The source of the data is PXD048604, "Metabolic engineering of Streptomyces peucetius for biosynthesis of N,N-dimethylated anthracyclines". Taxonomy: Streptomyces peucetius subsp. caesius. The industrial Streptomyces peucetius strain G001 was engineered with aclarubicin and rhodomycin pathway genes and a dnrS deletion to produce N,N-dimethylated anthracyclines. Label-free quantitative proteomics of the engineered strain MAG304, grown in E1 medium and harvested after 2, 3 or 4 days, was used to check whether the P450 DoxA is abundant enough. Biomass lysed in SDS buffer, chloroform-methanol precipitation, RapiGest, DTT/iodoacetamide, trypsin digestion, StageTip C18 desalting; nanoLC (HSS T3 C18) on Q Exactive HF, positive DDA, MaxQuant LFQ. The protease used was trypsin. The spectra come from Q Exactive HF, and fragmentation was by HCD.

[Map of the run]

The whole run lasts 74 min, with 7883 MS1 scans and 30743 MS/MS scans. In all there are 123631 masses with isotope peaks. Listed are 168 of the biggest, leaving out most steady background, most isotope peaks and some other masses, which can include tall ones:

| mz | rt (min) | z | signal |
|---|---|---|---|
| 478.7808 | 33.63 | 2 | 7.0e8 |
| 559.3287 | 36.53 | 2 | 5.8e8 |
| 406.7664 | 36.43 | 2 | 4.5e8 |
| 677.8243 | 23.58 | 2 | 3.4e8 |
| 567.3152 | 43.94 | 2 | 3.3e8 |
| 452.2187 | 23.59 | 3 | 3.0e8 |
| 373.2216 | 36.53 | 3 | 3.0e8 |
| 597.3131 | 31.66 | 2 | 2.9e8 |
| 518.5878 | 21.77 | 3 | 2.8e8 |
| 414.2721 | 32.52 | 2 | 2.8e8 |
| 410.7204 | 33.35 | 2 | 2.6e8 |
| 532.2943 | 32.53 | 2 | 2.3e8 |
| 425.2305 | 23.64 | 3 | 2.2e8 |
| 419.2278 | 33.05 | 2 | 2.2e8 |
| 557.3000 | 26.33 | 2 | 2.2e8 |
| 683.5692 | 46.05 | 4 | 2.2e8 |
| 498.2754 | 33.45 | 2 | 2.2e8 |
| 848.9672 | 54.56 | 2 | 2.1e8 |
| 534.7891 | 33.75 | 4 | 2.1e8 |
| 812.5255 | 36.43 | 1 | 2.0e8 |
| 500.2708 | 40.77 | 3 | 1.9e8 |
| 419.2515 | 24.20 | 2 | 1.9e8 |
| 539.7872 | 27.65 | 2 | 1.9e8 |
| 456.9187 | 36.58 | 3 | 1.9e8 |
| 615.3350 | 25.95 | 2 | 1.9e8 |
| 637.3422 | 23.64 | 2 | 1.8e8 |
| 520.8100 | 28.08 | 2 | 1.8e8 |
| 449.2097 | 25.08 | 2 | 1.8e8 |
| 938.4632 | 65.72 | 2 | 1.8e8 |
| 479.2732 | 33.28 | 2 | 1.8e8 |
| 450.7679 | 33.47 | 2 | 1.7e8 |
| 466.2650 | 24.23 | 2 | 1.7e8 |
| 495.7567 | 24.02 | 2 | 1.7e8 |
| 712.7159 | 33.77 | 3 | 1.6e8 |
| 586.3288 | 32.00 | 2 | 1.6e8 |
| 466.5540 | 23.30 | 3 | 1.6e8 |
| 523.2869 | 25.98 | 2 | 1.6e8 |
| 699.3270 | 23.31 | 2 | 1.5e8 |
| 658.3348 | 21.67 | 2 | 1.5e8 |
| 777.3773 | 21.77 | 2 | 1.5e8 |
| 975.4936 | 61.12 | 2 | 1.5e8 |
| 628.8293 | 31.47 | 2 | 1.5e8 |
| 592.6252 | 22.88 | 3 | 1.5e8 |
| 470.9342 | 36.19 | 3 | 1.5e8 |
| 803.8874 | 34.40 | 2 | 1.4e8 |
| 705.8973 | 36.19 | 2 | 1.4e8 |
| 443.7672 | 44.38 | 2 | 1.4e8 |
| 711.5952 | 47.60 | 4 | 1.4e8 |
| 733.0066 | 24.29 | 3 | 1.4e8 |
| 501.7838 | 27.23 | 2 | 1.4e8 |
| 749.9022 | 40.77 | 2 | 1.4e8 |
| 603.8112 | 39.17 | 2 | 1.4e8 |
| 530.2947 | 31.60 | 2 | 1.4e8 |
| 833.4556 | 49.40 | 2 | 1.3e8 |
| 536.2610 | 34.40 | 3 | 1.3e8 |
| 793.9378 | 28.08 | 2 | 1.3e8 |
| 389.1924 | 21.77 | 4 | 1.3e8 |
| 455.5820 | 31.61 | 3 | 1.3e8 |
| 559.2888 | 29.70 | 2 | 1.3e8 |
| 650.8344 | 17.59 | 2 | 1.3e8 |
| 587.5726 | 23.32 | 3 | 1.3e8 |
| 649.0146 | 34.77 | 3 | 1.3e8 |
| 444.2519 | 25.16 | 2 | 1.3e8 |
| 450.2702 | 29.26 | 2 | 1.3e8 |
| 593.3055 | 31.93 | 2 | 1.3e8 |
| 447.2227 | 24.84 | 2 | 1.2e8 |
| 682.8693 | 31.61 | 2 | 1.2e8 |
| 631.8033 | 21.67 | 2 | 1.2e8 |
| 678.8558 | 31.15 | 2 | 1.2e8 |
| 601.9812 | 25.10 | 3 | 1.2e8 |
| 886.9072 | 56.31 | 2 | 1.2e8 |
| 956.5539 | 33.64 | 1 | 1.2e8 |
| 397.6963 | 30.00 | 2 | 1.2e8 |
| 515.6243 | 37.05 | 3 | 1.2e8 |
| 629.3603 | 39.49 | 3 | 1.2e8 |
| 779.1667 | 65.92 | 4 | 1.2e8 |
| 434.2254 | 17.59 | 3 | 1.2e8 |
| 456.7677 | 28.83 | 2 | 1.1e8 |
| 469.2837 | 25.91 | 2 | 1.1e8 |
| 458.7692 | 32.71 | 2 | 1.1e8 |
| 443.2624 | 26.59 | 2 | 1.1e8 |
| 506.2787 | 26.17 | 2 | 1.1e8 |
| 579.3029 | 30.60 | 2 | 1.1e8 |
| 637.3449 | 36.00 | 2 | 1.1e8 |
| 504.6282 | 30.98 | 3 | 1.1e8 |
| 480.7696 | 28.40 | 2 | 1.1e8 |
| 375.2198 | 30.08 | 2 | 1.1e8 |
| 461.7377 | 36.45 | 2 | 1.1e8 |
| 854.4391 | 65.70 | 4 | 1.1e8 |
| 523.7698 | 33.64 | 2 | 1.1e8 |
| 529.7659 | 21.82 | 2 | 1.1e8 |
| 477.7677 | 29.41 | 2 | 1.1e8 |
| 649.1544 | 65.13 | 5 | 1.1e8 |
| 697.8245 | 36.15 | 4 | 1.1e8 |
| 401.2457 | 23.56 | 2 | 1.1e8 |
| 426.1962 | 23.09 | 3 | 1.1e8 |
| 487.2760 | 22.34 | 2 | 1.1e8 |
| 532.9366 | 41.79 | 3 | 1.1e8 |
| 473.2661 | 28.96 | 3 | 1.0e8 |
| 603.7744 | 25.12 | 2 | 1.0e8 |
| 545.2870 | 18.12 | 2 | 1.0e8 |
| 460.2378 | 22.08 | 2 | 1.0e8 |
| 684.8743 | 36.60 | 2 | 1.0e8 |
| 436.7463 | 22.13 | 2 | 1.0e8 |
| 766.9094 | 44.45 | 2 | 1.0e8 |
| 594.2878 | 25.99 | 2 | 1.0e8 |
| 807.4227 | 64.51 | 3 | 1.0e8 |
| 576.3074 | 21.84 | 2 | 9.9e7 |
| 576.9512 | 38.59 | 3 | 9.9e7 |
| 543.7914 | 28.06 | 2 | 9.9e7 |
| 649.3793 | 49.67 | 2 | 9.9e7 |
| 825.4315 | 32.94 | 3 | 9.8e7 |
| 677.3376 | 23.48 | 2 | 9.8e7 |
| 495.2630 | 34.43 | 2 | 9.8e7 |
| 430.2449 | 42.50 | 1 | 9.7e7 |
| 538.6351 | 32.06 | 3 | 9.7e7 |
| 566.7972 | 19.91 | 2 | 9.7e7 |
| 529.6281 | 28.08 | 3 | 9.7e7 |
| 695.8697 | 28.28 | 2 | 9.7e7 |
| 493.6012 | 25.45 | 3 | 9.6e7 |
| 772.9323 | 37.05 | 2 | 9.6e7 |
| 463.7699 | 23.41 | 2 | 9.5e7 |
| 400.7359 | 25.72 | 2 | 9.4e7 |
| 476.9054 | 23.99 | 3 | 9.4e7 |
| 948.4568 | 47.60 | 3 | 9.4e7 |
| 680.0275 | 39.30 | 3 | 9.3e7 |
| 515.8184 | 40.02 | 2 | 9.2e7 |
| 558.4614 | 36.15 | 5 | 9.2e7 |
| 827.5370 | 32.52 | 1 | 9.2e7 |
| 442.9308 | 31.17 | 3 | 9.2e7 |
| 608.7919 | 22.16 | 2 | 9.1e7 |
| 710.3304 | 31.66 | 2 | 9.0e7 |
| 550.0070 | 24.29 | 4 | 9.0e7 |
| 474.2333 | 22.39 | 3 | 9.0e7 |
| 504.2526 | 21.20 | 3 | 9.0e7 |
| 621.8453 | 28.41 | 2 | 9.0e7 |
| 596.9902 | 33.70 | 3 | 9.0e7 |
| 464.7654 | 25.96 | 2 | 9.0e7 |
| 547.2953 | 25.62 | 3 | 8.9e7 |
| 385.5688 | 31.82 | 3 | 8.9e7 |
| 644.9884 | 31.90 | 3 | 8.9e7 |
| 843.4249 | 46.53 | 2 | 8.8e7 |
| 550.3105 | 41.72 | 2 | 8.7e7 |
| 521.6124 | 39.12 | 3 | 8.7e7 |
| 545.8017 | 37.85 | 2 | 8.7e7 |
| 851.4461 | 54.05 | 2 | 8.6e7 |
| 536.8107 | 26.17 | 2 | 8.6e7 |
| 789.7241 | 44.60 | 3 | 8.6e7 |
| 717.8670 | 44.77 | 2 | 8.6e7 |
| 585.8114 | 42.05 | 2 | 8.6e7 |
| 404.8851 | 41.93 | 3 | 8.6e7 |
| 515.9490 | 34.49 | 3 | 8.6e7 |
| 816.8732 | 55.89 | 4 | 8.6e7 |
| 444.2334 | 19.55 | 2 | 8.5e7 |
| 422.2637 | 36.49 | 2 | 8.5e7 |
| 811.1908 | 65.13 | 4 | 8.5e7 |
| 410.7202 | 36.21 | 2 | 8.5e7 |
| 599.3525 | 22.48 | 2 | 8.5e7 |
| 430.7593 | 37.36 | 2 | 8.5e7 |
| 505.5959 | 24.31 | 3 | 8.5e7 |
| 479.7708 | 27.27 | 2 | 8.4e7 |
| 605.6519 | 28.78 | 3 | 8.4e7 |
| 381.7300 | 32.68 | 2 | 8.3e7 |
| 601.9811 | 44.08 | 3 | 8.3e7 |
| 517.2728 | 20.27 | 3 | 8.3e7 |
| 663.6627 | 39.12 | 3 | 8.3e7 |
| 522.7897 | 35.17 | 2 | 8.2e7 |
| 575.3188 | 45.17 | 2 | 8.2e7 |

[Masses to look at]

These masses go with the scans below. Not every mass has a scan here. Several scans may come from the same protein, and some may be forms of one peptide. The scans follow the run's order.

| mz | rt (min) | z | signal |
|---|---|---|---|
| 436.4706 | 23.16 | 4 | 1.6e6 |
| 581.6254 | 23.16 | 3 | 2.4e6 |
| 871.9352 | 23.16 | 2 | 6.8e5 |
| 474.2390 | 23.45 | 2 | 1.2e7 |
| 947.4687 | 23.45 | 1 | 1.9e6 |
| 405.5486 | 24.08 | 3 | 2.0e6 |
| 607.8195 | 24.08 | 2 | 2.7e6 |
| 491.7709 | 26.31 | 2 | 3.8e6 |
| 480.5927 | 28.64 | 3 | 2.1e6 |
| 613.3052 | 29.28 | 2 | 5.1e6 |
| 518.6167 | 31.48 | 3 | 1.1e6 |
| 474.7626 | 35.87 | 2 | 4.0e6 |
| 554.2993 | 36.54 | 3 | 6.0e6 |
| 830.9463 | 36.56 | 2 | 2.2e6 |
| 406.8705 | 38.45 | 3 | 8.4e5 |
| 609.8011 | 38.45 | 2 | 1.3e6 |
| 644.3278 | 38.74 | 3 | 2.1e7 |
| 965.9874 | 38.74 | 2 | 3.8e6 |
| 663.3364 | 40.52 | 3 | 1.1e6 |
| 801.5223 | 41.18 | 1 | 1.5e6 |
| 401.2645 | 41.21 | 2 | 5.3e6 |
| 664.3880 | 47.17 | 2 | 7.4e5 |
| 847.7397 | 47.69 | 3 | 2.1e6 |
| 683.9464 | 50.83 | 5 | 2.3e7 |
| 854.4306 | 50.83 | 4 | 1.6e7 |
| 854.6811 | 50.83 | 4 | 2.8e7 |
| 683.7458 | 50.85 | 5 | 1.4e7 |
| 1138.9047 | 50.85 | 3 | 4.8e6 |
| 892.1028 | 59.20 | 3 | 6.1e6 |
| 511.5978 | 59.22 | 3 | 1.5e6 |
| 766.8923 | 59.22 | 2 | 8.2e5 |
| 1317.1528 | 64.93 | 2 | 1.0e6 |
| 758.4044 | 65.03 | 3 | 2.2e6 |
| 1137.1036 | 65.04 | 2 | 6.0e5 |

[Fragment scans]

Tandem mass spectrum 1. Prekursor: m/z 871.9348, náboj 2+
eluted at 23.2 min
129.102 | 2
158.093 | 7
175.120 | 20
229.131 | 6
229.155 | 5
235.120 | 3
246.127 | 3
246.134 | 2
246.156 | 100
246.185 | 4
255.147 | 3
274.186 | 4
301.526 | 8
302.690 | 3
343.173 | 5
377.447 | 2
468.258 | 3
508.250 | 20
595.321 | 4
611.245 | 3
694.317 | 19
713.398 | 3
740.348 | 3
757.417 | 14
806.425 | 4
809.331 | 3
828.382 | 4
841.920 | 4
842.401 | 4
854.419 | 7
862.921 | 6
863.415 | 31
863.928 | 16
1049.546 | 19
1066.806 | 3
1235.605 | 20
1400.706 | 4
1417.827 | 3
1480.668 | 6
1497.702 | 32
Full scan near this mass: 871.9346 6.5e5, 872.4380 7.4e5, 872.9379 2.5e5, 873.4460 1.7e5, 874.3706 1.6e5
Ion assignments: 158.093 = y1-NH3; 175.120 = y1; 229.131 = y2-NH3; 246.156 = y2; 343.173 = b3; 508.250 = y4; 694.317 = y6; 740.348 = b13-H2O++; 806.425 = b7; 809.331 = y7; 862.921 = p-H2O++; 863.415 = p-NH3++; 1049.546 = b9; 1235.605 = b11; 1400.706 = y12; 1480.668 = b13-NH3; 1497.702 = b13
Candidate: RGELHNVKDADFDAR
Probability correct: 99%
Not ruled out: nothing close
Source protein: Release factor glutamine methyltransferase (prmC, A0ABY6IFA8)

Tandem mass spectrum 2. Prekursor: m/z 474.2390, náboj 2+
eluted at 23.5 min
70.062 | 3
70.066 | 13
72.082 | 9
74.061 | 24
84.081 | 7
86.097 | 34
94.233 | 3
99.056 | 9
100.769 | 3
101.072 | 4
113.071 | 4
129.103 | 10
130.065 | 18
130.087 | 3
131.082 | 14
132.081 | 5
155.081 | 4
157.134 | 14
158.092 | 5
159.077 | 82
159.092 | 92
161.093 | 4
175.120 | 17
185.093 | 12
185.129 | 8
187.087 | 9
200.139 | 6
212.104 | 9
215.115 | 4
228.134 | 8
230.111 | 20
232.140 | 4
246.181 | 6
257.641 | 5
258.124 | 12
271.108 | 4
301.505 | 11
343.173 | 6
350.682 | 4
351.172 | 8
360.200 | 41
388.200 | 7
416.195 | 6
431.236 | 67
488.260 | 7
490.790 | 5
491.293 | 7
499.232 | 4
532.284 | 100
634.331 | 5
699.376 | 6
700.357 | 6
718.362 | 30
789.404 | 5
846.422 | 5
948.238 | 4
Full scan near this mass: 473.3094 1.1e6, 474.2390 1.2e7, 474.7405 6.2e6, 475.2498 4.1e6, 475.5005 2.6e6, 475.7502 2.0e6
Ion assignments: 74.061 = a1; 131.082 = a2; 158.092 = y1-NH3; 159.077 = b2; 159.092 = imm W; 175.120 = y1; 212.104 = b3-H2O; 215.115 = y2-NH3; 230.111 = b3; 232.140 = y2; 257.641 = y6-H2O++; 258.124 = internal-AW; 343.173 = y4-NH3; 350.682 = y7-H2O++; 351.172 = y7-NH3++; 360.200 = y4; 388.200 = a4; 416.195 = b4; 431.236 = y5; 499.232 = b5-H2O; 532.284 = y6; 700.357 = y7-H2O; 718.362 = y7; 789.404 = y8; 846.422 = y9
Candidate: TGAWTAGAGR
Probability correct: 99%
Not ruled out: nothing close

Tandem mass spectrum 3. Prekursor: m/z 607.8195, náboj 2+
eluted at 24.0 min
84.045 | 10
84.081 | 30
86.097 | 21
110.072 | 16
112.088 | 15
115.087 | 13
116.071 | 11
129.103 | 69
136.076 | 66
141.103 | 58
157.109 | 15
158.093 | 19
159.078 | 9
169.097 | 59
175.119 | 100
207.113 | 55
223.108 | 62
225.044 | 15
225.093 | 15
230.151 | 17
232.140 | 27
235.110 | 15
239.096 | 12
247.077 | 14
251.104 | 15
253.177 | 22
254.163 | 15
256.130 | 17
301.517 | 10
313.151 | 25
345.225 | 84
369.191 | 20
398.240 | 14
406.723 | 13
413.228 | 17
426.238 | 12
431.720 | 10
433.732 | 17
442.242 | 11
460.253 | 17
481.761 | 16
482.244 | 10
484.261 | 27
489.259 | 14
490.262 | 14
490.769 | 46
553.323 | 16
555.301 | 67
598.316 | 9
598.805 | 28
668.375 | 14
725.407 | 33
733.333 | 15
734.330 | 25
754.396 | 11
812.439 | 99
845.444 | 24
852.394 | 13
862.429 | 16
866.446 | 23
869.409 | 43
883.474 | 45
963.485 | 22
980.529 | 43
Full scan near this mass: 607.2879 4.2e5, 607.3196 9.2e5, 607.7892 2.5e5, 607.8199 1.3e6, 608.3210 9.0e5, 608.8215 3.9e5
Ion assignments: 86.097 = imm L/I; 110.072 = imm H; 112.088 = imm R-NH3; 136.076 = imm Y; 141.103 = internal-PA-CO; 157.109 = y1-H2O; 158.093 = y1-NH3; 159.078 = internal-AS; 169.097 = internal-PA; 175.119 = y1; 207.113 = a2; 235.110 = b2; 256.130 = internal-PAS; 313.151 = internal-PASG; 406.723 = y8++; 413.228 = y3; 426.238 = internal-PASGI; 433.732 = y9-NH3++; 442.242 = y9++; 481.761 = y10-H2O++; 484.261 = y4; 490.769 = y10++; 555.301 = y5; 725.407 = y7; 812.439 = y8; 866.446 = y9-NH3; 883.474 = y9; 980.529 = y10
Candidate: AYPASGIAATHR
Probability correct: 99%
Not ruled out: nothing close
Source protein: Glutamate synthase large subunit (gltB, A0ABY6I6H1)

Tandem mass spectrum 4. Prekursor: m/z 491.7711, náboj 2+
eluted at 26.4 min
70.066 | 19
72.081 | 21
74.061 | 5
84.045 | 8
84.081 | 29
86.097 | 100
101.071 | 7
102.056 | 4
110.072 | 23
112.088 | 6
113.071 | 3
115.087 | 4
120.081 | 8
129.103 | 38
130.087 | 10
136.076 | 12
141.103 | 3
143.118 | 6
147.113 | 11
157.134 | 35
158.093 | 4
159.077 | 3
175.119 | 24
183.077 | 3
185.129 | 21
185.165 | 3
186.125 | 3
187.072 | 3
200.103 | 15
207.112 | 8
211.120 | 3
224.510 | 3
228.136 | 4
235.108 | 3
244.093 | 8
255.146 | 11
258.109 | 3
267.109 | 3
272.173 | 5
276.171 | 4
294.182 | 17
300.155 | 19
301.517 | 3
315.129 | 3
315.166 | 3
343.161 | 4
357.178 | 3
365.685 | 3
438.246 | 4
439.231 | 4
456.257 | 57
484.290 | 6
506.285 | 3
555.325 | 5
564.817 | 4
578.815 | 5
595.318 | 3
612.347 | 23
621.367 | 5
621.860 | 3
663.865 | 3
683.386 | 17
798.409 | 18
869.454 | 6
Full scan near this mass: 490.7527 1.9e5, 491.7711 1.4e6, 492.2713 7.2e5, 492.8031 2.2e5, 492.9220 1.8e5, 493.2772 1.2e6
Ion assignments: 70.066 = imm P; 72.081 = imm V; 86.097 = imm L/I; 112.088 = imm R-NH3; 157.134 = a2; 158.093 = y1-NH3; 159.077 = internal-AD-CO; 175.119 = y1; 185.129 = b2; 187.072 = internal-AD; 228.136 = internal-AGV; 244.093 = internal-DAG; 255.146 = y2-NH3; 258.109 = internal-ADA; 272.173 = y2; 300.155 = b3; 315.129 = internal-ADAG; 343.161 = internal-DAGV; 438.246 = y4-H2O; 439.231 = y4-NH3; 456.257 = y4; 555.325 = y5; 595.318 = y6-NH3; 612.347 = y6; 683.386 = y7; 798.409 = y8; 869.454 = y9
Candidate: LADAGVPSPR
Probability correct: 99%
Not ruled out: nothing close
Source protein: Release factor glutamine methyltransferase (prmC, A0ABY6IFA8)

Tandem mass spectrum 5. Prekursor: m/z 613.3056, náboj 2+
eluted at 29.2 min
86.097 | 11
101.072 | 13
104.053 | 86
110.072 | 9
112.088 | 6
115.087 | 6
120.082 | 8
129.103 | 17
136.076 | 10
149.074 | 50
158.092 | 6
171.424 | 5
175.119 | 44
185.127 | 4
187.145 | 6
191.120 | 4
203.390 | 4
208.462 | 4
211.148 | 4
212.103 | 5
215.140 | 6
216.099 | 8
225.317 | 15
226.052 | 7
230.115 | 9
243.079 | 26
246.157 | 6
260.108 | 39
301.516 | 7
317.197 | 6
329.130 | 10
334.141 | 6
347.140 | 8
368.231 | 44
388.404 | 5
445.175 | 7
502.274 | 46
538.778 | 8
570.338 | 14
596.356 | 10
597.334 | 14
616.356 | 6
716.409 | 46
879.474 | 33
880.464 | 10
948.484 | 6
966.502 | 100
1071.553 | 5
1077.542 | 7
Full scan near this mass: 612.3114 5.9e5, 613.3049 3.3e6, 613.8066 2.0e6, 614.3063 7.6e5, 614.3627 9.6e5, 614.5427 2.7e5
Ion assignments: 86.097 = imm L/I; 101.072 = imm Q; 104.053 = imm M; 112.088 = imm R-NH3; 136.076 = imm Y; 158.092 = y1-NH3; 175.119 = y1; 187.145 = internal-TI-CO; 215.140 = internal-TI; 216.099 = internal-QS; 243.079 = b2-NH3; 246.157 = y2; 260.108 = b2; 317.197 = y3; 329.130 = b3-H2O; 347.140 = b3; 502.274 = y5; 538.778 = y10-H2O++; 716.409 = y7; 879.474 = y8; 948.484 = y9-H2O; 966.502 = y9; 1077.542 = y10-NH3
Candidate: MQSYTIGQAAR
Probability correct: 99%
Not ruled out: nothing close
Source protein: Helix-turn-helix transcriptional regulator (OGH68_29900, A0ABY6IE29)

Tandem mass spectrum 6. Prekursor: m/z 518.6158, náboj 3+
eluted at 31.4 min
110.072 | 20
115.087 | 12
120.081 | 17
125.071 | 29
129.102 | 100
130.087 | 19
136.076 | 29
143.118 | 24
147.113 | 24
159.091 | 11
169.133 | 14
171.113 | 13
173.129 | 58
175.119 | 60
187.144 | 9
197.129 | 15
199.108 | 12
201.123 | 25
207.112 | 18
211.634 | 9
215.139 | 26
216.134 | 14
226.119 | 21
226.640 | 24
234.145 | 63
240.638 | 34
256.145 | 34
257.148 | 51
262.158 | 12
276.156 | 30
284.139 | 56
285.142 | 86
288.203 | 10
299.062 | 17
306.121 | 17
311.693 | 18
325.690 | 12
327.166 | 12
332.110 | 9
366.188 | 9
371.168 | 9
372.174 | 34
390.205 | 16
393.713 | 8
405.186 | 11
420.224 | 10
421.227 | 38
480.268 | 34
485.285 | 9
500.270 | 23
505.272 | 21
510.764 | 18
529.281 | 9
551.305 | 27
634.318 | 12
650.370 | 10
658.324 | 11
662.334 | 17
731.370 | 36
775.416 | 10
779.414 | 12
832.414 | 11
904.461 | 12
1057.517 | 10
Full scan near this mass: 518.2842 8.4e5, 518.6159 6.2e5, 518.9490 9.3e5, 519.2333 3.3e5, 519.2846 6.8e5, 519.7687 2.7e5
Ion assignments: 110.072 = imm H; 129.102 = y1-H2O; 130.087 = y1-NH3; 147.113 = y1; 240.638 = b4++; 276.156 = b5++; 325.690 = b6++; 480.268 = b4; 551.305 = b5; 650.370 = b6; 662.334 = y6; 775.416 = y7; 779.414 = b7; 904.461 = y8
Candidate: SRVHAVELSEDALK
Probability correct: 90%
Not ruled out: nothing close
Source protein: Release factor glutamine methyltransferase (prmC, A0ABY6IFA8)

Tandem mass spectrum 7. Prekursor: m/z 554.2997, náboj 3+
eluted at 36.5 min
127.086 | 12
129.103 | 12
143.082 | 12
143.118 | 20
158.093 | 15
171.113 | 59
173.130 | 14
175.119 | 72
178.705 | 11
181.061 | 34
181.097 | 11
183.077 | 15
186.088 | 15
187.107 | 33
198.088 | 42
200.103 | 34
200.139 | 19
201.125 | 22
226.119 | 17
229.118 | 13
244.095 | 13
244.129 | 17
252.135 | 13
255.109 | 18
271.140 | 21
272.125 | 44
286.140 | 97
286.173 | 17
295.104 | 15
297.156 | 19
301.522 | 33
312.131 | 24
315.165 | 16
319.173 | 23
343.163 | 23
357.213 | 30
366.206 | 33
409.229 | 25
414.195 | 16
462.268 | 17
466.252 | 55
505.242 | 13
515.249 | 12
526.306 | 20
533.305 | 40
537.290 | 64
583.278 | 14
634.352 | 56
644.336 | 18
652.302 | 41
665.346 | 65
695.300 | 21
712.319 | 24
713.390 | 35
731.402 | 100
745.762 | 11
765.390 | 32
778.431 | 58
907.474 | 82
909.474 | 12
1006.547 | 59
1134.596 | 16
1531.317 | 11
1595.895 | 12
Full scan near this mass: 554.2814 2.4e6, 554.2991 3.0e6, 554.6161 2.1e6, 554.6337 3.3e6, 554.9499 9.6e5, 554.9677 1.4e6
Ion assignments: 143.118 = a2; 158.093 = y1-NH3; 171.113 = b2; 175.119 = y1; 226.119 = internal-AGP; 271.140 = internal-AAQ; 272.125 = internal-GDV; 286.140 = b3; 343.163 = internal-GDVA; 409.229 = y3; 466.252 = y4; 537.290 = y5; 665.346 = y6; 765.390 = y15-H2O++; 778.431 = y7; 907.474 = y8; 1006.547 = y9; 1134.596 = y10
Candidate: LGDVAAQVEIQAGPHR
Probability correct: 70%
Not ruled out: LGDVAAQVELQAGPHR, 30%
Source protein: Helix-turn-helix transcriptional regulator (OGH68_29900, A0ABY6IE29)

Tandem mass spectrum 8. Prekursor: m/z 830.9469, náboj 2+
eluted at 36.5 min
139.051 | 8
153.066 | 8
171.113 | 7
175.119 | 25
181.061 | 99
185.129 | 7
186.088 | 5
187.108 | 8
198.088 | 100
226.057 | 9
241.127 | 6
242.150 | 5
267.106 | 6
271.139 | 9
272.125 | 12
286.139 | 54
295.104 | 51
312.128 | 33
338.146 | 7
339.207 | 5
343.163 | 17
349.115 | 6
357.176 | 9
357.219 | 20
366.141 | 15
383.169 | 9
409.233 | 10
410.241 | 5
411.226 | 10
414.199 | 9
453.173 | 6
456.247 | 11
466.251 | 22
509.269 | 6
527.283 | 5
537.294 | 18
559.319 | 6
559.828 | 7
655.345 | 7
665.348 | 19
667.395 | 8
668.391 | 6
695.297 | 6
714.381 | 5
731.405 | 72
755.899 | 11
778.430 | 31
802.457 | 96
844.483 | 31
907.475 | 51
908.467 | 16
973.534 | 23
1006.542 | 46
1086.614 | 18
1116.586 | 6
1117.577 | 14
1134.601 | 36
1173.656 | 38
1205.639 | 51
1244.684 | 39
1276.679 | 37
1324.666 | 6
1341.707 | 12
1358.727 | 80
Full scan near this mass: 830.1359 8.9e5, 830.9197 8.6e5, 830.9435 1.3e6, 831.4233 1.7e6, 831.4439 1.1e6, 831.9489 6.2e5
Ion assignments: 171.113 = b2; 175.119 = y1; 242.150 = internal-VAA; 271.139 = internal-AAQ; 272.125 = internal-GDV; 286.139 = b3; 343.163 = internal-GDVA; 357.176 = internal-QVE; 409.233 = y3; 456.247 = b5; 466.251 = y4; 509.269 = b6-H2O; 527.283 = b6; 537.294 = y5; 655.345 = b7; 665.348 = y6; 778.430 = y7; 907.475 = y8; 1006.542 = y9; 1116.586 = y10-H2O; 1117.577 = y10-NH3; 1134.601 = y10; 1205.639 = y11; 1276.679 = y12; 1358.727 = y13-NH3
Candidate: LGDVAAQVEIQAGPHR
Probability correct: 70%
Not ruled out: LGDVAAQVELQAGPHR, 30%
Source protein: Helix-turn-helix transcriptional regulator (OGH68_29900, A0ABY6IE29)

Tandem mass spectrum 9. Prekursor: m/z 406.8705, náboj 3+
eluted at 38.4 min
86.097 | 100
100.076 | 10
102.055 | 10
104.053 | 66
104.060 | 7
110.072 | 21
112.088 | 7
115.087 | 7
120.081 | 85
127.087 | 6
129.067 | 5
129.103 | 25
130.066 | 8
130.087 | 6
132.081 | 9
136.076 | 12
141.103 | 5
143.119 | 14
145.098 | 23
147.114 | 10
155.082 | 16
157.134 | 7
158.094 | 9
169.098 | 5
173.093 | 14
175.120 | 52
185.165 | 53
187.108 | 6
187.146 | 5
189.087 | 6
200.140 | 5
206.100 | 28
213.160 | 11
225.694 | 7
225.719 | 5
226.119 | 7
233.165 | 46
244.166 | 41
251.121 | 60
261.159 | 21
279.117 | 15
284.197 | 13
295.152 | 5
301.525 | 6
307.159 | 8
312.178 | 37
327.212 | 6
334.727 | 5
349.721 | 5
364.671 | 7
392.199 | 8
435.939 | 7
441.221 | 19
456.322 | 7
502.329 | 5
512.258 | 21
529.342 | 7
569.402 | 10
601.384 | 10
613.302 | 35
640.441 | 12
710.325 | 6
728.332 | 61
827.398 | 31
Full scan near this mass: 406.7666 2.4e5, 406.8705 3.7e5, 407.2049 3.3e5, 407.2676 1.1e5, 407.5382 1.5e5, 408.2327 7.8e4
Ion assignments: 86.097 = imm L/I; 102.055 = imm E; 104.053 = imm M; 110.072 = imm H; 112.088 = imm R-NH3; 120.081 = imm F; 145.098 = internal-TA-CO; 155.082 = internal-TA-H2O; 158.094 = y1-NH3; 173.093 = internal-TA; 175.120 = y1; 185.165 = internal-LV-CO; 213.160 = internal-LV; 233.165 = internal-FL-CO; 251.121 = a2; 261.159 = internal-FL; 279.117 = b2; 295.152 = y2-NH3; 307.159 = y5++; 312.178 = y2; 364.671 = y6++; 392.199 = b3; 441.221 = y3; 512.258 = y4; 613.302 = y5; 710.325 = y6-H2O; 728.332 = y6; 827.398 = y7
Candidate: MFLVDTAEHR
Probability correct: 99%
Not ruled out: nothing close
Source protein: Glutamate synthase large subunit (gltB, A0ABY6I6H1)

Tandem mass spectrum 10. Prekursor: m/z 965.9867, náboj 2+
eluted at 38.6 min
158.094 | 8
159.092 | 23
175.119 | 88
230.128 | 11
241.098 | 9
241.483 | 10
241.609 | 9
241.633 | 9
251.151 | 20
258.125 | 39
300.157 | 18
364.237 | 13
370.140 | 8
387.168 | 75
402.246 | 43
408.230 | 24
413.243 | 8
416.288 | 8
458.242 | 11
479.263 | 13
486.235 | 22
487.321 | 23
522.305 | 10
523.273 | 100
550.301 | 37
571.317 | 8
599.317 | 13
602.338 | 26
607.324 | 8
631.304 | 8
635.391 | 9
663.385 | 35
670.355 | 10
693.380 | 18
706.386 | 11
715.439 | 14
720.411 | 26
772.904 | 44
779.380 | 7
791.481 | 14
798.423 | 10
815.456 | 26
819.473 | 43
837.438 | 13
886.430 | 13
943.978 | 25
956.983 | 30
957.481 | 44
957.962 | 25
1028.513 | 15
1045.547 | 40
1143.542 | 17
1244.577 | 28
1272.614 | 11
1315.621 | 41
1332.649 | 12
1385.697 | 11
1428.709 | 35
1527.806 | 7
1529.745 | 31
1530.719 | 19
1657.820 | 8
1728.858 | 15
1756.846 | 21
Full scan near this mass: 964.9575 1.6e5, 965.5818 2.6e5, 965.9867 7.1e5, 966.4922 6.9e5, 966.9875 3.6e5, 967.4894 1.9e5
Ion assignments: 158.094 = y1-NH3; 159.092 = imm W; 175.119 = y1; 230.128 = a2; 258.125 = b2; 300.157 = internal-AEV; 387.168 = b3; 402.246 = y3; 413.243 = internal-AEVL; 458.242 = a4; 486.235 = b4; 523.273 = y9++; 599.317 = b5; 631.304 = y11++; 670.355 = b6; 772.904 = y14++; 798.423 = y7-NH3; 815.456 = y7; 837.438 = y15++; 886.430 = b8; 956.983 = p-H2O++; 957.481 = p-NH3++; 1028.513 = y9-NH3; 1045.547 = y9; 1143.542 = y10-NH3; 1244.577 = y11-NH3; 1315.621 = y12-NH3; 1332.649 = y12; 1428.709 = y13-NH3; 1529.745 = b14; 1728.858 = a16; 1756.846 = b16
Candidate: WAEVLATDTEGRAEQVR
Probability correct: 99%
Not ruled out: nothing close

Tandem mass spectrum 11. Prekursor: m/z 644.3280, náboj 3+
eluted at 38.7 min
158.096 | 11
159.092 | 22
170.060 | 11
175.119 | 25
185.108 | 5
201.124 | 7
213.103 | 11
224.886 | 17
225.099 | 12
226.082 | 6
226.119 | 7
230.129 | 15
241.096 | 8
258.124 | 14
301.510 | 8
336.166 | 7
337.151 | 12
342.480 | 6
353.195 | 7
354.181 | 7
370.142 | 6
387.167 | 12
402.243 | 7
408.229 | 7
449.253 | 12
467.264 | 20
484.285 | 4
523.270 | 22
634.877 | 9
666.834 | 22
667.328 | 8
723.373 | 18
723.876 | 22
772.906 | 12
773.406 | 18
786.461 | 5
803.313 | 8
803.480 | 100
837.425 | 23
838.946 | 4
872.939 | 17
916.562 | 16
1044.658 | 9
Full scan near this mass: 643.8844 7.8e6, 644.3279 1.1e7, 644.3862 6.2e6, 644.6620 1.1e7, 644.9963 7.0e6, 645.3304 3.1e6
Same neutral mass as scan 10, in a different charge state and at about the same time. Shared peaks include scan 10's b2, b3, y1, y3, y9++, y14++ and y15++.
Ion assignments: 159.092 = imm W; 175.119 = y1; 230.129 = a2; 258.124 = b2; 387.167 = b3; 402.243 = y3; 408.229 = y7++; 523.270 = y9++; 666.834 = y12++; 723.373 = y13++; 723.876 = y13++ isotope; 772.906 = y14++; 773.406 = y14++ isotope; 837.425 = y15++; 872.939 = y16++
Candidate: WAEVLATDTEGRAEQVR
Probability correct: 99%
Not ruled out: nothing close
Probably co-isolated: QNKLPGYVLVR [z=2] - 484.285 = b4; 803.480 = y7; 916.562 = y8; 1044.658 = y9

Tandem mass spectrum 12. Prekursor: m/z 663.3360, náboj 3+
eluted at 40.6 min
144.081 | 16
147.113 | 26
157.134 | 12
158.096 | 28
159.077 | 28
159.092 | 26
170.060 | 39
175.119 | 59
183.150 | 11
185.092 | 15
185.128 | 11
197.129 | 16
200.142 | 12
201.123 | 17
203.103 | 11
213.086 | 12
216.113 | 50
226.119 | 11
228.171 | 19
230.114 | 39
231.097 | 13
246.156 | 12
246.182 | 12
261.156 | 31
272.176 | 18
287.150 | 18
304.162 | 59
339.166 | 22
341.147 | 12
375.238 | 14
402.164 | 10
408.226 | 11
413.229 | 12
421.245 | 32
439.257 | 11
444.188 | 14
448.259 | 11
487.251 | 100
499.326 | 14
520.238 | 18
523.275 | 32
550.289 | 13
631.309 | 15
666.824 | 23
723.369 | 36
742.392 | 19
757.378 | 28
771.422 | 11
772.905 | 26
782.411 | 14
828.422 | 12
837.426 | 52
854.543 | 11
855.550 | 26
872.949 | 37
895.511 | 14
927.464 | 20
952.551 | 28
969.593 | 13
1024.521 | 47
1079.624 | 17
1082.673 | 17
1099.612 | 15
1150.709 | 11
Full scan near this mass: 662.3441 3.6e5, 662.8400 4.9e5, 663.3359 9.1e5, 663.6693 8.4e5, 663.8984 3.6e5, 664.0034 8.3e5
Against scan 11, this peptide measures about 57.02 Da heavier. Shared peaks include scan 11's y1, y7++, y9++, y12++, y13++, y14++, y15++ and y16++. Shifted by that mass: that scan's b3 to 444.188.
Ion assignments: 159.092 = imm W; 175.119 = y1; 216.113 = a1; 287.150 = a2; 408.226 = y7++; 444.188 = b3; 523.275 = y9++; 631.309 = y11++; 666.824 = y12++; 723.369 = y13++; 772.905 = y14++; 828.422 = b7; 837.426 = y15++; 872.949 = y16++; 927.464 = y8-NH3
Candidate: [+57.0215]-WAEVLATDTEGRAEQVR
Probability correct: 85%
Not ruled out: nothing close

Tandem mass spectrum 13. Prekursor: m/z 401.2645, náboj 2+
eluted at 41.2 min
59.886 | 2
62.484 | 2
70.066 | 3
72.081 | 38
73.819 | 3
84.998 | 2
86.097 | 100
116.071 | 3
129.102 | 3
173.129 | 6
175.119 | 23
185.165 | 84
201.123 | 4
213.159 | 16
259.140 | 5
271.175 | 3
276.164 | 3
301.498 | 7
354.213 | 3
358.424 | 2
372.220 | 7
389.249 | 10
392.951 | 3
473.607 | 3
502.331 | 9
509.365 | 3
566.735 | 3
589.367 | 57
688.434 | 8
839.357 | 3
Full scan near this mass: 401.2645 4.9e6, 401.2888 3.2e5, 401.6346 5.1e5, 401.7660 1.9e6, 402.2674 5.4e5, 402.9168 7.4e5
Ion assignments: 72.081 = imm V; 86.097 = imm L/I; 173.129 = internal-SL-CO; 175.119 = y1; 185.165 = a2; 201.123 = internal-SL; 213.159 = b2; 259.140 = y2-NH3; 276.164 = y2; 372.220 = y3-NH3; 389.249 = y3; 502.331 = y4; 589.367 = y5; 688.434 = y6
Candidate: LVSLLTR
Probability correct: 99%
Not ruled out: nothing close
Source protein: Helix-turn-helix transcriptional regulator (OGH68_29900, A0ABY6IE29)

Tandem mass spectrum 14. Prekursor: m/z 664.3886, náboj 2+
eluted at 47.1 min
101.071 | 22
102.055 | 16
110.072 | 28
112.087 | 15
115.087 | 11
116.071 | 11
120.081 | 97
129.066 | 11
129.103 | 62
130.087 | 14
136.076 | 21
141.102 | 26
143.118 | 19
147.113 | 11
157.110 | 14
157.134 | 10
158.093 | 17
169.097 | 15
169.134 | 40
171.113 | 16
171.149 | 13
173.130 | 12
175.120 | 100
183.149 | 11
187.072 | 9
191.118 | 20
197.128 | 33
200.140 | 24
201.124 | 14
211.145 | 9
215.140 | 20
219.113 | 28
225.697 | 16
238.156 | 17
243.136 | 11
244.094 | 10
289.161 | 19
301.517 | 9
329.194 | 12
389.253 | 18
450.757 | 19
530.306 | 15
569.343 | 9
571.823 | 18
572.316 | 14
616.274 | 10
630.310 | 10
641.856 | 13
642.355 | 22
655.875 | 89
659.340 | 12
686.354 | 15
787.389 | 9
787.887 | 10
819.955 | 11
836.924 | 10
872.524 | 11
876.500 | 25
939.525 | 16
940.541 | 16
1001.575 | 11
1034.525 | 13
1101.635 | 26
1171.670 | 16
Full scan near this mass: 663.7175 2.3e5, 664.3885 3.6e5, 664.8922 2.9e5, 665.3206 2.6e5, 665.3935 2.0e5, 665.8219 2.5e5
Ion assignments: 102.055 = imm E; 112.087 = imm R-NH3; 143.118 = a2; 157.110 = y1-H2O; 158.093 = y1-NH3; 171.113 = b2; 175.120 = y1; 642.355 = b6; 655.875 = p-NH3++; 872.524 = y8; 1001.575 = y9
Candidate: LGRESVLAVLDR
Probability correct: 70%
Not ruled out: nothing close

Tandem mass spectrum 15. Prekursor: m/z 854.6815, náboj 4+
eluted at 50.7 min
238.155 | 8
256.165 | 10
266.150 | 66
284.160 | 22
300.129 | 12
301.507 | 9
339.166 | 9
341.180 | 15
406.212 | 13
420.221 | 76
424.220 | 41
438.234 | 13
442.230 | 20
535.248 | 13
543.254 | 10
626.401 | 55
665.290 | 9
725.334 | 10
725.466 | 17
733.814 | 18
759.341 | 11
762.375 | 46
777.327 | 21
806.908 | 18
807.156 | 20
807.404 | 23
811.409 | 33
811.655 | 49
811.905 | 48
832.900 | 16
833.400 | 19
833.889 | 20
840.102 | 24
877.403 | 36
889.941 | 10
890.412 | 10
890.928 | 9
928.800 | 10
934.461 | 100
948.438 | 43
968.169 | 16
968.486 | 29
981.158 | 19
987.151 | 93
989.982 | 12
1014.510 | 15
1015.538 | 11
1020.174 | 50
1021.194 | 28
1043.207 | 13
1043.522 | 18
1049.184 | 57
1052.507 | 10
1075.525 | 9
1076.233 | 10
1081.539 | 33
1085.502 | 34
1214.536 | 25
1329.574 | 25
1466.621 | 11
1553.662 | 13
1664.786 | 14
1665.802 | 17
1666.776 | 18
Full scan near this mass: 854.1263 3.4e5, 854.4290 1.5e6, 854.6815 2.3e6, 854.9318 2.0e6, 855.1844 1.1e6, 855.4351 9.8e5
Ion assignments: 266.150 = internal-PSV-H2O; 284.160 = internal-PSV; 339.166 = b4-H2O; 341.180 = internal-PSVG; 420.221 = y4; 438.234 = b5-H2O; 442.230 = internal-PSVGT; 535.248 = y5; 543.254 = y10++; 665.290 = y12++; 733.814 = y13++; 762.375 = y7; 777.327 = y14++; 811.409 = y31++++; 811.655 = y31++++ isotope; 811.905 = y31++++ 2nd isotope; 833.889 = y15++; 840.102 = y23+++; 877.403 = y8; 890.412 = y16++; 934.461 = y26+++; 948.438 = y9; 987.151 = y28+++; 1020.174 = y29+++; 1049.184 = y30+++; 1081.539 = y31+++; 1085.502 = y10; 1214.536 = y11; 1329.574 = y12; 1466.621 = y13; 1553.662 = y14
Candidate: TAPSVGTPADLGRVDVVLLSHDEHADNLDTSGR as its M+1 isotope
Probability correct: 99%
Not ruled out: nothing close

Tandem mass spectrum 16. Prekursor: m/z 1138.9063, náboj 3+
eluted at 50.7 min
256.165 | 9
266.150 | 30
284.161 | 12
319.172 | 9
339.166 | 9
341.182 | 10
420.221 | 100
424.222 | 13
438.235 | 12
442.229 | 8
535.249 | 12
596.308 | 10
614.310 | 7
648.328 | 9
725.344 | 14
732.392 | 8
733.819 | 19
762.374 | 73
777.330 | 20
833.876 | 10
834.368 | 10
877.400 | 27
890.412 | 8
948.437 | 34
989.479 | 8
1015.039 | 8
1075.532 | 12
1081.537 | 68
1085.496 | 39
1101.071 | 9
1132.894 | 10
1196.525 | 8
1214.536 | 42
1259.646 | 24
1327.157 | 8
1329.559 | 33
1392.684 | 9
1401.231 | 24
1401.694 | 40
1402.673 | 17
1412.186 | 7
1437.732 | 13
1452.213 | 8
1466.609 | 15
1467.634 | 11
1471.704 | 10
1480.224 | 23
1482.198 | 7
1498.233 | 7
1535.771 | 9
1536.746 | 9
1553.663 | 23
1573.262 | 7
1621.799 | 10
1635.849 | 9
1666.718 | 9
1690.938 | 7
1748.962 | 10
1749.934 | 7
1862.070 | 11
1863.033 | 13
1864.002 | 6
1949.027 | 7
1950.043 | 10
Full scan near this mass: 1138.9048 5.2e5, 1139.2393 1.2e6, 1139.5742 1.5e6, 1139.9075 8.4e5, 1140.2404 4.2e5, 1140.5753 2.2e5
Ion assignments: 266.150 = internal-PSV-H2O; 284.161 = internal-PSV; 319.172 = y3; 339.166 = b4-H2O; 341.182 = internal-PSVG; 420.221 = y4; 438.235 = b5-H2O; 442.229 = internal-PSVGT; 535.249 = y5; 596.308 = b7-H2O; 614.310 = b7; 648.328 = y6; 733.819 = y13++; 762.374 = y7; 777.330 = y14++; 833.876 = y15++; 877.400 = y8; 890.412 = y16++; 948.437 = y9; 989.479 = y18++; 1081.537 = y31+++; 1085.496 = y10; 1101.071 = b22++; 1132.894 = p-H2O+++; 1196.525 = y11-H2O; 1214.536 = y11; 1259.646 = y23++; 1327.157 = b26++; 1329.559 = y12; 1392.684 = y26-NH3++; 1437.732 = b15; 1466.609 = y13; 1471.704 = y28-NH3++; 1480.224 = y28++; 1498.233 = b29++; 1553.663 = y14; 1573.262 = y30++; 1621.799 = y31++; 1635.849 = b17; 1666.718 = y15; 1748.962 = b18
Candidate: TAPSVGTPADLGRVDVVLLSHDEHADNLDTSGR
Probability correct: 99%
Not ruled out: nothing close

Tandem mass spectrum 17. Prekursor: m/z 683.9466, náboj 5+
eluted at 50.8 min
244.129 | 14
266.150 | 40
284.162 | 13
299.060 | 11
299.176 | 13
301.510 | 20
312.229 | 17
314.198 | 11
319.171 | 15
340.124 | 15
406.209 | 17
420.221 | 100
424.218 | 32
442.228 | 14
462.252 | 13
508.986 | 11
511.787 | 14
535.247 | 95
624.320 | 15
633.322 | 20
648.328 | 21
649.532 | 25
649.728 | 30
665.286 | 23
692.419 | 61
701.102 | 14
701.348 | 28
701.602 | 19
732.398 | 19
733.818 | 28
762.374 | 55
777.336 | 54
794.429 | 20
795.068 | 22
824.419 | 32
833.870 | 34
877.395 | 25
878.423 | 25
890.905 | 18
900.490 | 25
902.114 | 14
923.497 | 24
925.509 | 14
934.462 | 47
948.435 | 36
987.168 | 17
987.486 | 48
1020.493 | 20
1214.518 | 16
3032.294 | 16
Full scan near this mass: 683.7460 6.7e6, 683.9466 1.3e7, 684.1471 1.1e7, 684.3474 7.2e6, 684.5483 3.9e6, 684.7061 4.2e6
Ion assignments: 244.129 = internal-SVG; 266.150 = internal-PSV-H2O; 284.162 = internal-PSV; 312.229 = internal-VVL; 319.171 = y3; 340.124 = internal-SHD; 420.221 = y4; 442.228 = internal-PSVGT; 535.247 = y5; 648.328 = y6; 665.286 = y12++; 733.818 = y13++; 762.374 = y7; 777.336 = y14++; 833.870 = y15++; 877.395 = y8; 878.423 = y24+++; 902.114 = y25+++; 934.462 = y26+++; 948.435 = y9; 987.168 = y28+++; 1214.518 = y11
Candidate: TAPSVGTPADLGRVDVVLLSHDEHADNLDTSGR as its M+1 isotope
Probability correct: 99%
Not ruled out: nothing close

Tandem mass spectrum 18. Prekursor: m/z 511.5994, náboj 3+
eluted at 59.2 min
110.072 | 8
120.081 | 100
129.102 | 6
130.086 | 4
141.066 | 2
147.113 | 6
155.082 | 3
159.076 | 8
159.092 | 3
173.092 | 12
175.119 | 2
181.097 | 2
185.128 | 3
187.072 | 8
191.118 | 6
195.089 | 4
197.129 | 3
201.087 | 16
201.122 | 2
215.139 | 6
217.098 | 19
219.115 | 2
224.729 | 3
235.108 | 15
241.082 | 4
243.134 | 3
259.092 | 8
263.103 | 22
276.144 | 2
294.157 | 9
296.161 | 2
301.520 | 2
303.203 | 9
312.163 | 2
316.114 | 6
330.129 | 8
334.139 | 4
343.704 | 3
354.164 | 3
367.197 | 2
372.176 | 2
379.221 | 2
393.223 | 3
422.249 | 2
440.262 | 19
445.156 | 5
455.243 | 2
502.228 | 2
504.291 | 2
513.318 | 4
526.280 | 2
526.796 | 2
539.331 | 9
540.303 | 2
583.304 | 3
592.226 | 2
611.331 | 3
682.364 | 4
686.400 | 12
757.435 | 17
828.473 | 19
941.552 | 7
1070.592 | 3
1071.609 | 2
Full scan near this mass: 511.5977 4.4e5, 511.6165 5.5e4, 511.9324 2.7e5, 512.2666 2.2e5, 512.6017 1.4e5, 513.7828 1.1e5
Ion assignments: 110.072 = imm H; 120.081 = imm F; 129.102 = y1-H2O; 130.086 = y1-NH3; 147.113 = y1; 159.076 = internal-DA-CO; 173.092 = internal-AE-CO; 185.128 = internal-LA; 187.072 = internal-DA; 191.118 = internal-AF-CO; 195.089 = internal-HG; 201.087 = internal-AE; 215.139 = internal-EL-CO; 219.115 = internal-AF; 235.108 = a2; 241.082 = internal-EE-H2O; 243.134 = internal-EL; 259.092 = internal-EE; 263.103 = b2; 294.157 = internal-VHG; 303.203 = y3; 316.114 = internal-DAE; 330.129 = internal-AEE; 334.139 = b3; 343.704 = y6++; 354.164 = internal-EEL-H2O; 372.176 = internal-EEL; 379.221 = y7++; 393.223 = internal-VHGV; 422.249 = y4-H2O; 440.262 = y4; 445.156 = internal-DAEE; 455.243 = internal-AFVH; 526.796 = y10-H2O++; 539.331 = y5; 592.226 = b5; 686.400 = y6; 757.435 = y7; 828.473 = y8; 941.552 = y9; 1070.592 = y10
Candidate: FDAEELAAFVHGVK
Probability correct: 99%
Not ruled out: nothing close
Source protein: Release factor glutamine methyltransferase (prmC, A0ABY6IFA8)

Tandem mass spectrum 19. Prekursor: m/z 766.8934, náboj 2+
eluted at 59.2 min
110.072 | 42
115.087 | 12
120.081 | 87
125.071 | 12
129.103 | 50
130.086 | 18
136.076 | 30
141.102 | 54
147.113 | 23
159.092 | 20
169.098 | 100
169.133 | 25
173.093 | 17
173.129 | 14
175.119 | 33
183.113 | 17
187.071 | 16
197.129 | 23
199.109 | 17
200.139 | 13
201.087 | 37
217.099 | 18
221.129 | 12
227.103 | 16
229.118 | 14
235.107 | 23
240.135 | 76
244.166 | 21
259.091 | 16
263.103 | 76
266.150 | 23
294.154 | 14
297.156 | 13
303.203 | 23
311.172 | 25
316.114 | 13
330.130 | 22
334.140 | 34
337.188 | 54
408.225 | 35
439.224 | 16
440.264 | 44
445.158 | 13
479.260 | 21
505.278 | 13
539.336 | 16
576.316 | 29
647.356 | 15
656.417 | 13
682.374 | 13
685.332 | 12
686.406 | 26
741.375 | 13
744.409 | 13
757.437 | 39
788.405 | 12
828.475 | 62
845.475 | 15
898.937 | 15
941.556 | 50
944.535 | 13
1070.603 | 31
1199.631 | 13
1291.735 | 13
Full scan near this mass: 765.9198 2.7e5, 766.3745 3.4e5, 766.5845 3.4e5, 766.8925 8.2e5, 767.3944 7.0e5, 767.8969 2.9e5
The same neutral mass as scan 18, in a different charge state and at about the same time. The peaks in common include that scan's y3, y4, y5, y6, y7, y8, y9 and y10.
Ion assignments: 110.072 = imm H; 120.081 = imm F; 129.103 = y1-H2O; 130.086 = y1-NH3; 147.113 = y1; 235.107 = a2; 263.103 = b2; 294.154 = internal-VHG; 303.203 = y3; 316.114 = internal-DAE; 330.130 = internal-AEE; 334.140 = b3; 440.264 = y4; 445.158 = internal-DAEE; 539.336 = y5; 686.406 = y6; 757.437 = y7; 828.475 = y8; 941.556 = y9; 1070.603 = y10
Candidate: FDAEELAAFVHGVK
Probability correct: 99%
Not ruled out: nothing close
Source protein: Release factor glutamine methyltransferase (prmC, A0ABY6IFA8)

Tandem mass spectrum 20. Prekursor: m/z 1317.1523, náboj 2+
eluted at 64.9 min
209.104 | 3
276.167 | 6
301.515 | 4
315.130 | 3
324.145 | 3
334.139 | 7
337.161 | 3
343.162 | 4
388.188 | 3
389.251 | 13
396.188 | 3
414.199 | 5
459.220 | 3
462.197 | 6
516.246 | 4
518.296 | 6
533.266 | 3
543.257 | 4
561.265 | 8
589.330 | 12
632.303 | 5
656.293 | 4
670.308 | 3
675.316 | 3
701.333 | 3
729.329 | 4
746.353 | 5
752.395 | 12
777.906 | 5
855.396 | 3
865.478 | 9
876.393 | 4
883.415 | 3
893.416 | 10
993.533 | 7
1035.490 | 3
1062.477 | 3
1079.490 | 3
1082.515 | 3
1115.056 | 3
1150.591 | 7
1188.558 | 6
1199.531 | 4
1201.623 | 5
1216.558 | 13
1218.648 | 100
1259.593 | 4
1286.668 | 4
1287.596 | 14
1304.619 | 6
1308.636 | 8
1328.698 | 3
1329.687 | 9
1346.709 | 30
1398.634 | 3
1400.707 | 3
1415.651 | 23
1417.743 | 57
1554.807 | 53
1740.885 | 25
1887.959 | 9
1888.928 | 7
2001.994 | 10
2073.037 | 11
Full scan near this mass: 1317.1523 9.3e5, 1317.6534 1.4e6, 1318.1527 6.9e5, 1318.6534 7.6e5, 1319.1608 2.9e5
Ion assignments: 209.104 = internal-HA; 276.167 = y2; 324.145 = internal-WH; 334.139 = b3; 337.161 = internal-HAQ; 343.162 = internal-DAGV; 389.251 = y3; 462.197 = b5; 518.296 = y4; 543.257 = b6-H2O; 561.265 = b6; 589.330 = y5; 632.303 = b7; 729.329 = b8-NH3; 746.353 = b8; 752.395 = y6; 777.906 = y13++; 865.478 = y7; 876.393 = b9-NH3; 893.416 = b9; 993.533 = y8; 1062.477 = b10-NH3; 1079.490 = b10; 1115.056 = y19++; 1150.591 = y20++; 1188.558 = a11; 1199.531 = b11-NH3; 1201.623 = y10-NH3; 1216.558 = b11; 1218.648 = y10; 1259.593 = a12; 1287.596 = b12; 1308.636 = p-NH3++; 1328.698 = y11-H2O; 1329.687 = y11-NH3; 1346.709 = y11; 1398.634 = b13-NH3; 1400.707 = y12-NH3; 1415.651 = b13; 1417.743 = y12; 1554.807 = y13; 1740.885 = y14; 1887.959 = y15; 2001.994 = y16; 2073.037 = y17
Candidate: AFDAGVANFWHAQPQQLYAELTR
Probability correct: 99%
Not ruled out: nothing close

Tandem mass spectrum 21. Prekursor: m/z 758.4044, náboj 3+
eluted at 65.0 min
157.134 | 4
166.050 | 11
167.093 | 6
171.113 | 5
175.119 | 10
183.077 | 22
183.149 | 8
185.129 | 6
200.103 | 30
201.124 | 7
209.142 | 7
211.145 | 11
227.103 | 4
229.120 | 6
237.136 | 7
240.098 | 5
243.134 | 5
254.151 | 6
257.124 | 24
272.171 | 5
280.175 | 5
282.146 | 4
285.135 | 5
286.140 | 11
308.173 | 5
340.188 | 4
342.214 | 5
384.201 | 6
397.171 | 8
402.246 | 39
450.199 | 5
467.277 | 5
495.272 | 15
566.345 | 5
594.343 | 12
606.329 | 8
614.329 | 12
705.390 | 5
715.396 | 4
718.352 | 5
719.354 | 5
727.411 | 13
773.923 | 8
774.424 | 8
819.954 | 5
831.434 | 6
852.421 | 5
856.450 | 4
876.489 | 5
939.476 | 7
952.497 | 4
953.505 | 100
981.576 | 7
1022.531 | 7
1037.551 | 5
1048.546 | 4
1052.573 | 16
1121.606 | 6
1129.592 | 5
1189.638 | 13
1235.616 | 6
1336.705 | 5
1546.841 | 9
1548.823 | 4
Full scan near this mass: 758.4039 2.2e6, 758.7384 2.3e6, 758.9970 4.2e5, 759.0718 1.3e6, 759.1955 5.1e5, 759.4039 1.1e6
Ion assignments: 171.113 = internal-GL; 175.119 = y1; 183.077 = b2-NH3; 183.149 = internal-PL-CO; 200.103 = b2; 201.124 = internal-LD-CO; 209.142 = internal-HV-CO; 211.145 = internal-PL; 227.103 = internal-EP; 229.120 = internal-LD; 237.136 = internal-HV; 240.098 = b3-NH3; 243.134 = internal-LE; 257.124 = b3; 285.135 = internal-FH; 286.140 = internal-GLD; 340.188 = internal-LEP; 384.201 = internal-FHV; 402.246 = y4; 495.272 = internal-PLFH; 594.343 = internal-PLFHV; 614.329 = y6; 727.411 = y7; 773.923 = y14++; 774.424 = y14++ isotope; 856.450 = y8; 952.497 = y17++; 953.505 = y9; 1037.551 = y19++; 1052.573 = y10; 1189.638 = y11; 1336.705 = y12; 1546.841 = y14
Candidate: AQGLDLEPLFHVPELPDGAVR
Probability correct: 99%
Not ruled out: nothing close
Source protein: Glutamate synthase large subunit (gltB, A0ABY6I6H1)

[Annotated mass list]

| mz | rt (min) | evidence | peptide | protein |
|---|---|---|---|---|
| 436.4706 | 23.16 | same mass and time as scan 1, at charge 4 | RGELHNVKDADFDAR | prmC |
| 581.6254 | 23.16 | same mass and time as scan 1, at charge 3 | RGELHNVKDADFDAR | prmC |
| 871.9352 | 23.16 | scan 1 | RGELHNVKDADFDAR | prmC |
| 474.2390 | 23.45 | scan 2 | TGAWTAGAGR | - |
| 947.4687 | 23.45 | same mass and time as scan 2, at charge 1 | TGAWTAGAGR | - |
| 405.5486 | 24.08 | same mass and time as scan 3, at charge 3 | AYPASGIAATHR | gltB |
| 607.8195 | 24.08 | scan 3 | AYPASGIAATHR | gltB |
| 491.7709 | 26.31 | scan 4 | LADAGVPSPR | prmC |
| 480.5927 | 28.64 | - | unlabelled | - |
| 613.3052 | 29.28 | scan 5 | MQSYTIGQAAR | Helix-turn-helix transcriptional regulator (A0ABY6IE29) |
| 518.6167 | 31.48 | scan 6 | SRVHAVELSEDALK | prmC |
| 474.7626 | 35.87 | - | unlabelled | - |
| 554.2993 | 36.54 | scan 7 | LGDVAAQVEIQAGPHR (I or L uncertain) | Helix-turn-helix transcriptional regulator (A0ABY6IE29) |
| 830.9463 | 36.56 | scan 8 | LGDVAAQVEIQAGPHR (I or L uncertain) | Helix-turn-helix transcriptional regulator (A0ABY6IE29) |
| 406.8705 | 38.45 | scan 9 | MFLVDTAEHR | gltB |
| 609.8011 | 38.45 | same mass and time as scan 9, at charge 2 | MFLVDTAEHR | gltB |
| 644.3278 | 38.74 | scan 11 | WAEVLATDTEGRAEQVR | - |
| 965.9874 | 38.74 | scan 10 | WAEVLATDTEGRAEQVR | - |
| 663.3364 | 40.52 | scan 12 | [+57.0215]-WAEVLATDTEGRAEQVR | - |
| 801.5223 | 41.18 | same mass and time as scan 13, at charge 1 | LVSLLTR | Helix-turn-helix transcriptional regulator (A0ABY6IE29) |
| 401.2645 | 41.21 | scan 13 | LVSLLTR | Helix-turn-helix transcriptional regulator (A0ABY6IE29) |
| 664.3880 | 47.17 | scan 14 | LGRESVLAVLDR (uncertain) | - |
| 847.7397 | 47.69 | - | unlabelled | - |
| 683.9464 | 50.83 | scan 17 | TAPSVGTPADLGRVDVVLLSHDEHADNLDTSGR as its M+1 isotope | - |
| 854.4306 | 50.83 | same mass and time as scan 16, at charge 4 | TAPSVGTPADLGRVDVVLLSHDEHADNLDTSGR | - |
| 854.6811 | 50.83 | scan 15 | TAPSVGTPADLGRVDVVLLSHDEHADNLDTSGR as its M+1 isotope | - |
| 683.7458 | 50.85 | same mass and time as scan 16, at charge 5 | TAPSVGTPADLGRVDVVLLSHDEHADNLDTSGR | - |
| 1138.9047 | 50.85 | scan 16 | TAPSVGTPADLGRVDVVLLSHDEHADNLDTSGR | - |
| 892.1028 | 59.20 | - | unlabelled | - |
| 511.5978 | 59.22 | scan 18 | FDAEELAAFVHGVK | prmC |
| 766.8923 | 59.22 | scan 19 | FDAEELAAFVHGVK | prmC |
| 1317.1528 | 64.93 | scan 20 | AFDAGVANFWHAQPQQLYAELTR | - |
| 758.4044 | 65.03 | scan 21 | AQGLDLEPLFHVPELPDGAVR | gltB |
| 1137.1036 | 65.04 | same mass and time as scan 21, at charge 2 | AQGLDLEPLFHVPELPDGAVR | gltB |

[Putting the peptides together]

- Scans 1, 4, 6, 18 and 19: 4 peptides of Release factor glutamine methyltransferase (prmC, A0ABY6IFA8). These scans cover residues 15-53 and 136-149 of its 281 residues.
- Scans 3, 9 and 21: 3 peptides of Glutamate synthase large subunit (gltB, A0ABY6I6H1). These scans cover residues 410-419, 788-799 and 1205-1225 of its 1523 residues.
- Scans 5, 7, 8 and 13: 3 peptides of Helix-turn-helix transcriptional regulator (OGH68_29900, A0ABY6IE29). These scans cover residues 1-11 and 83-105 of its 133 residues.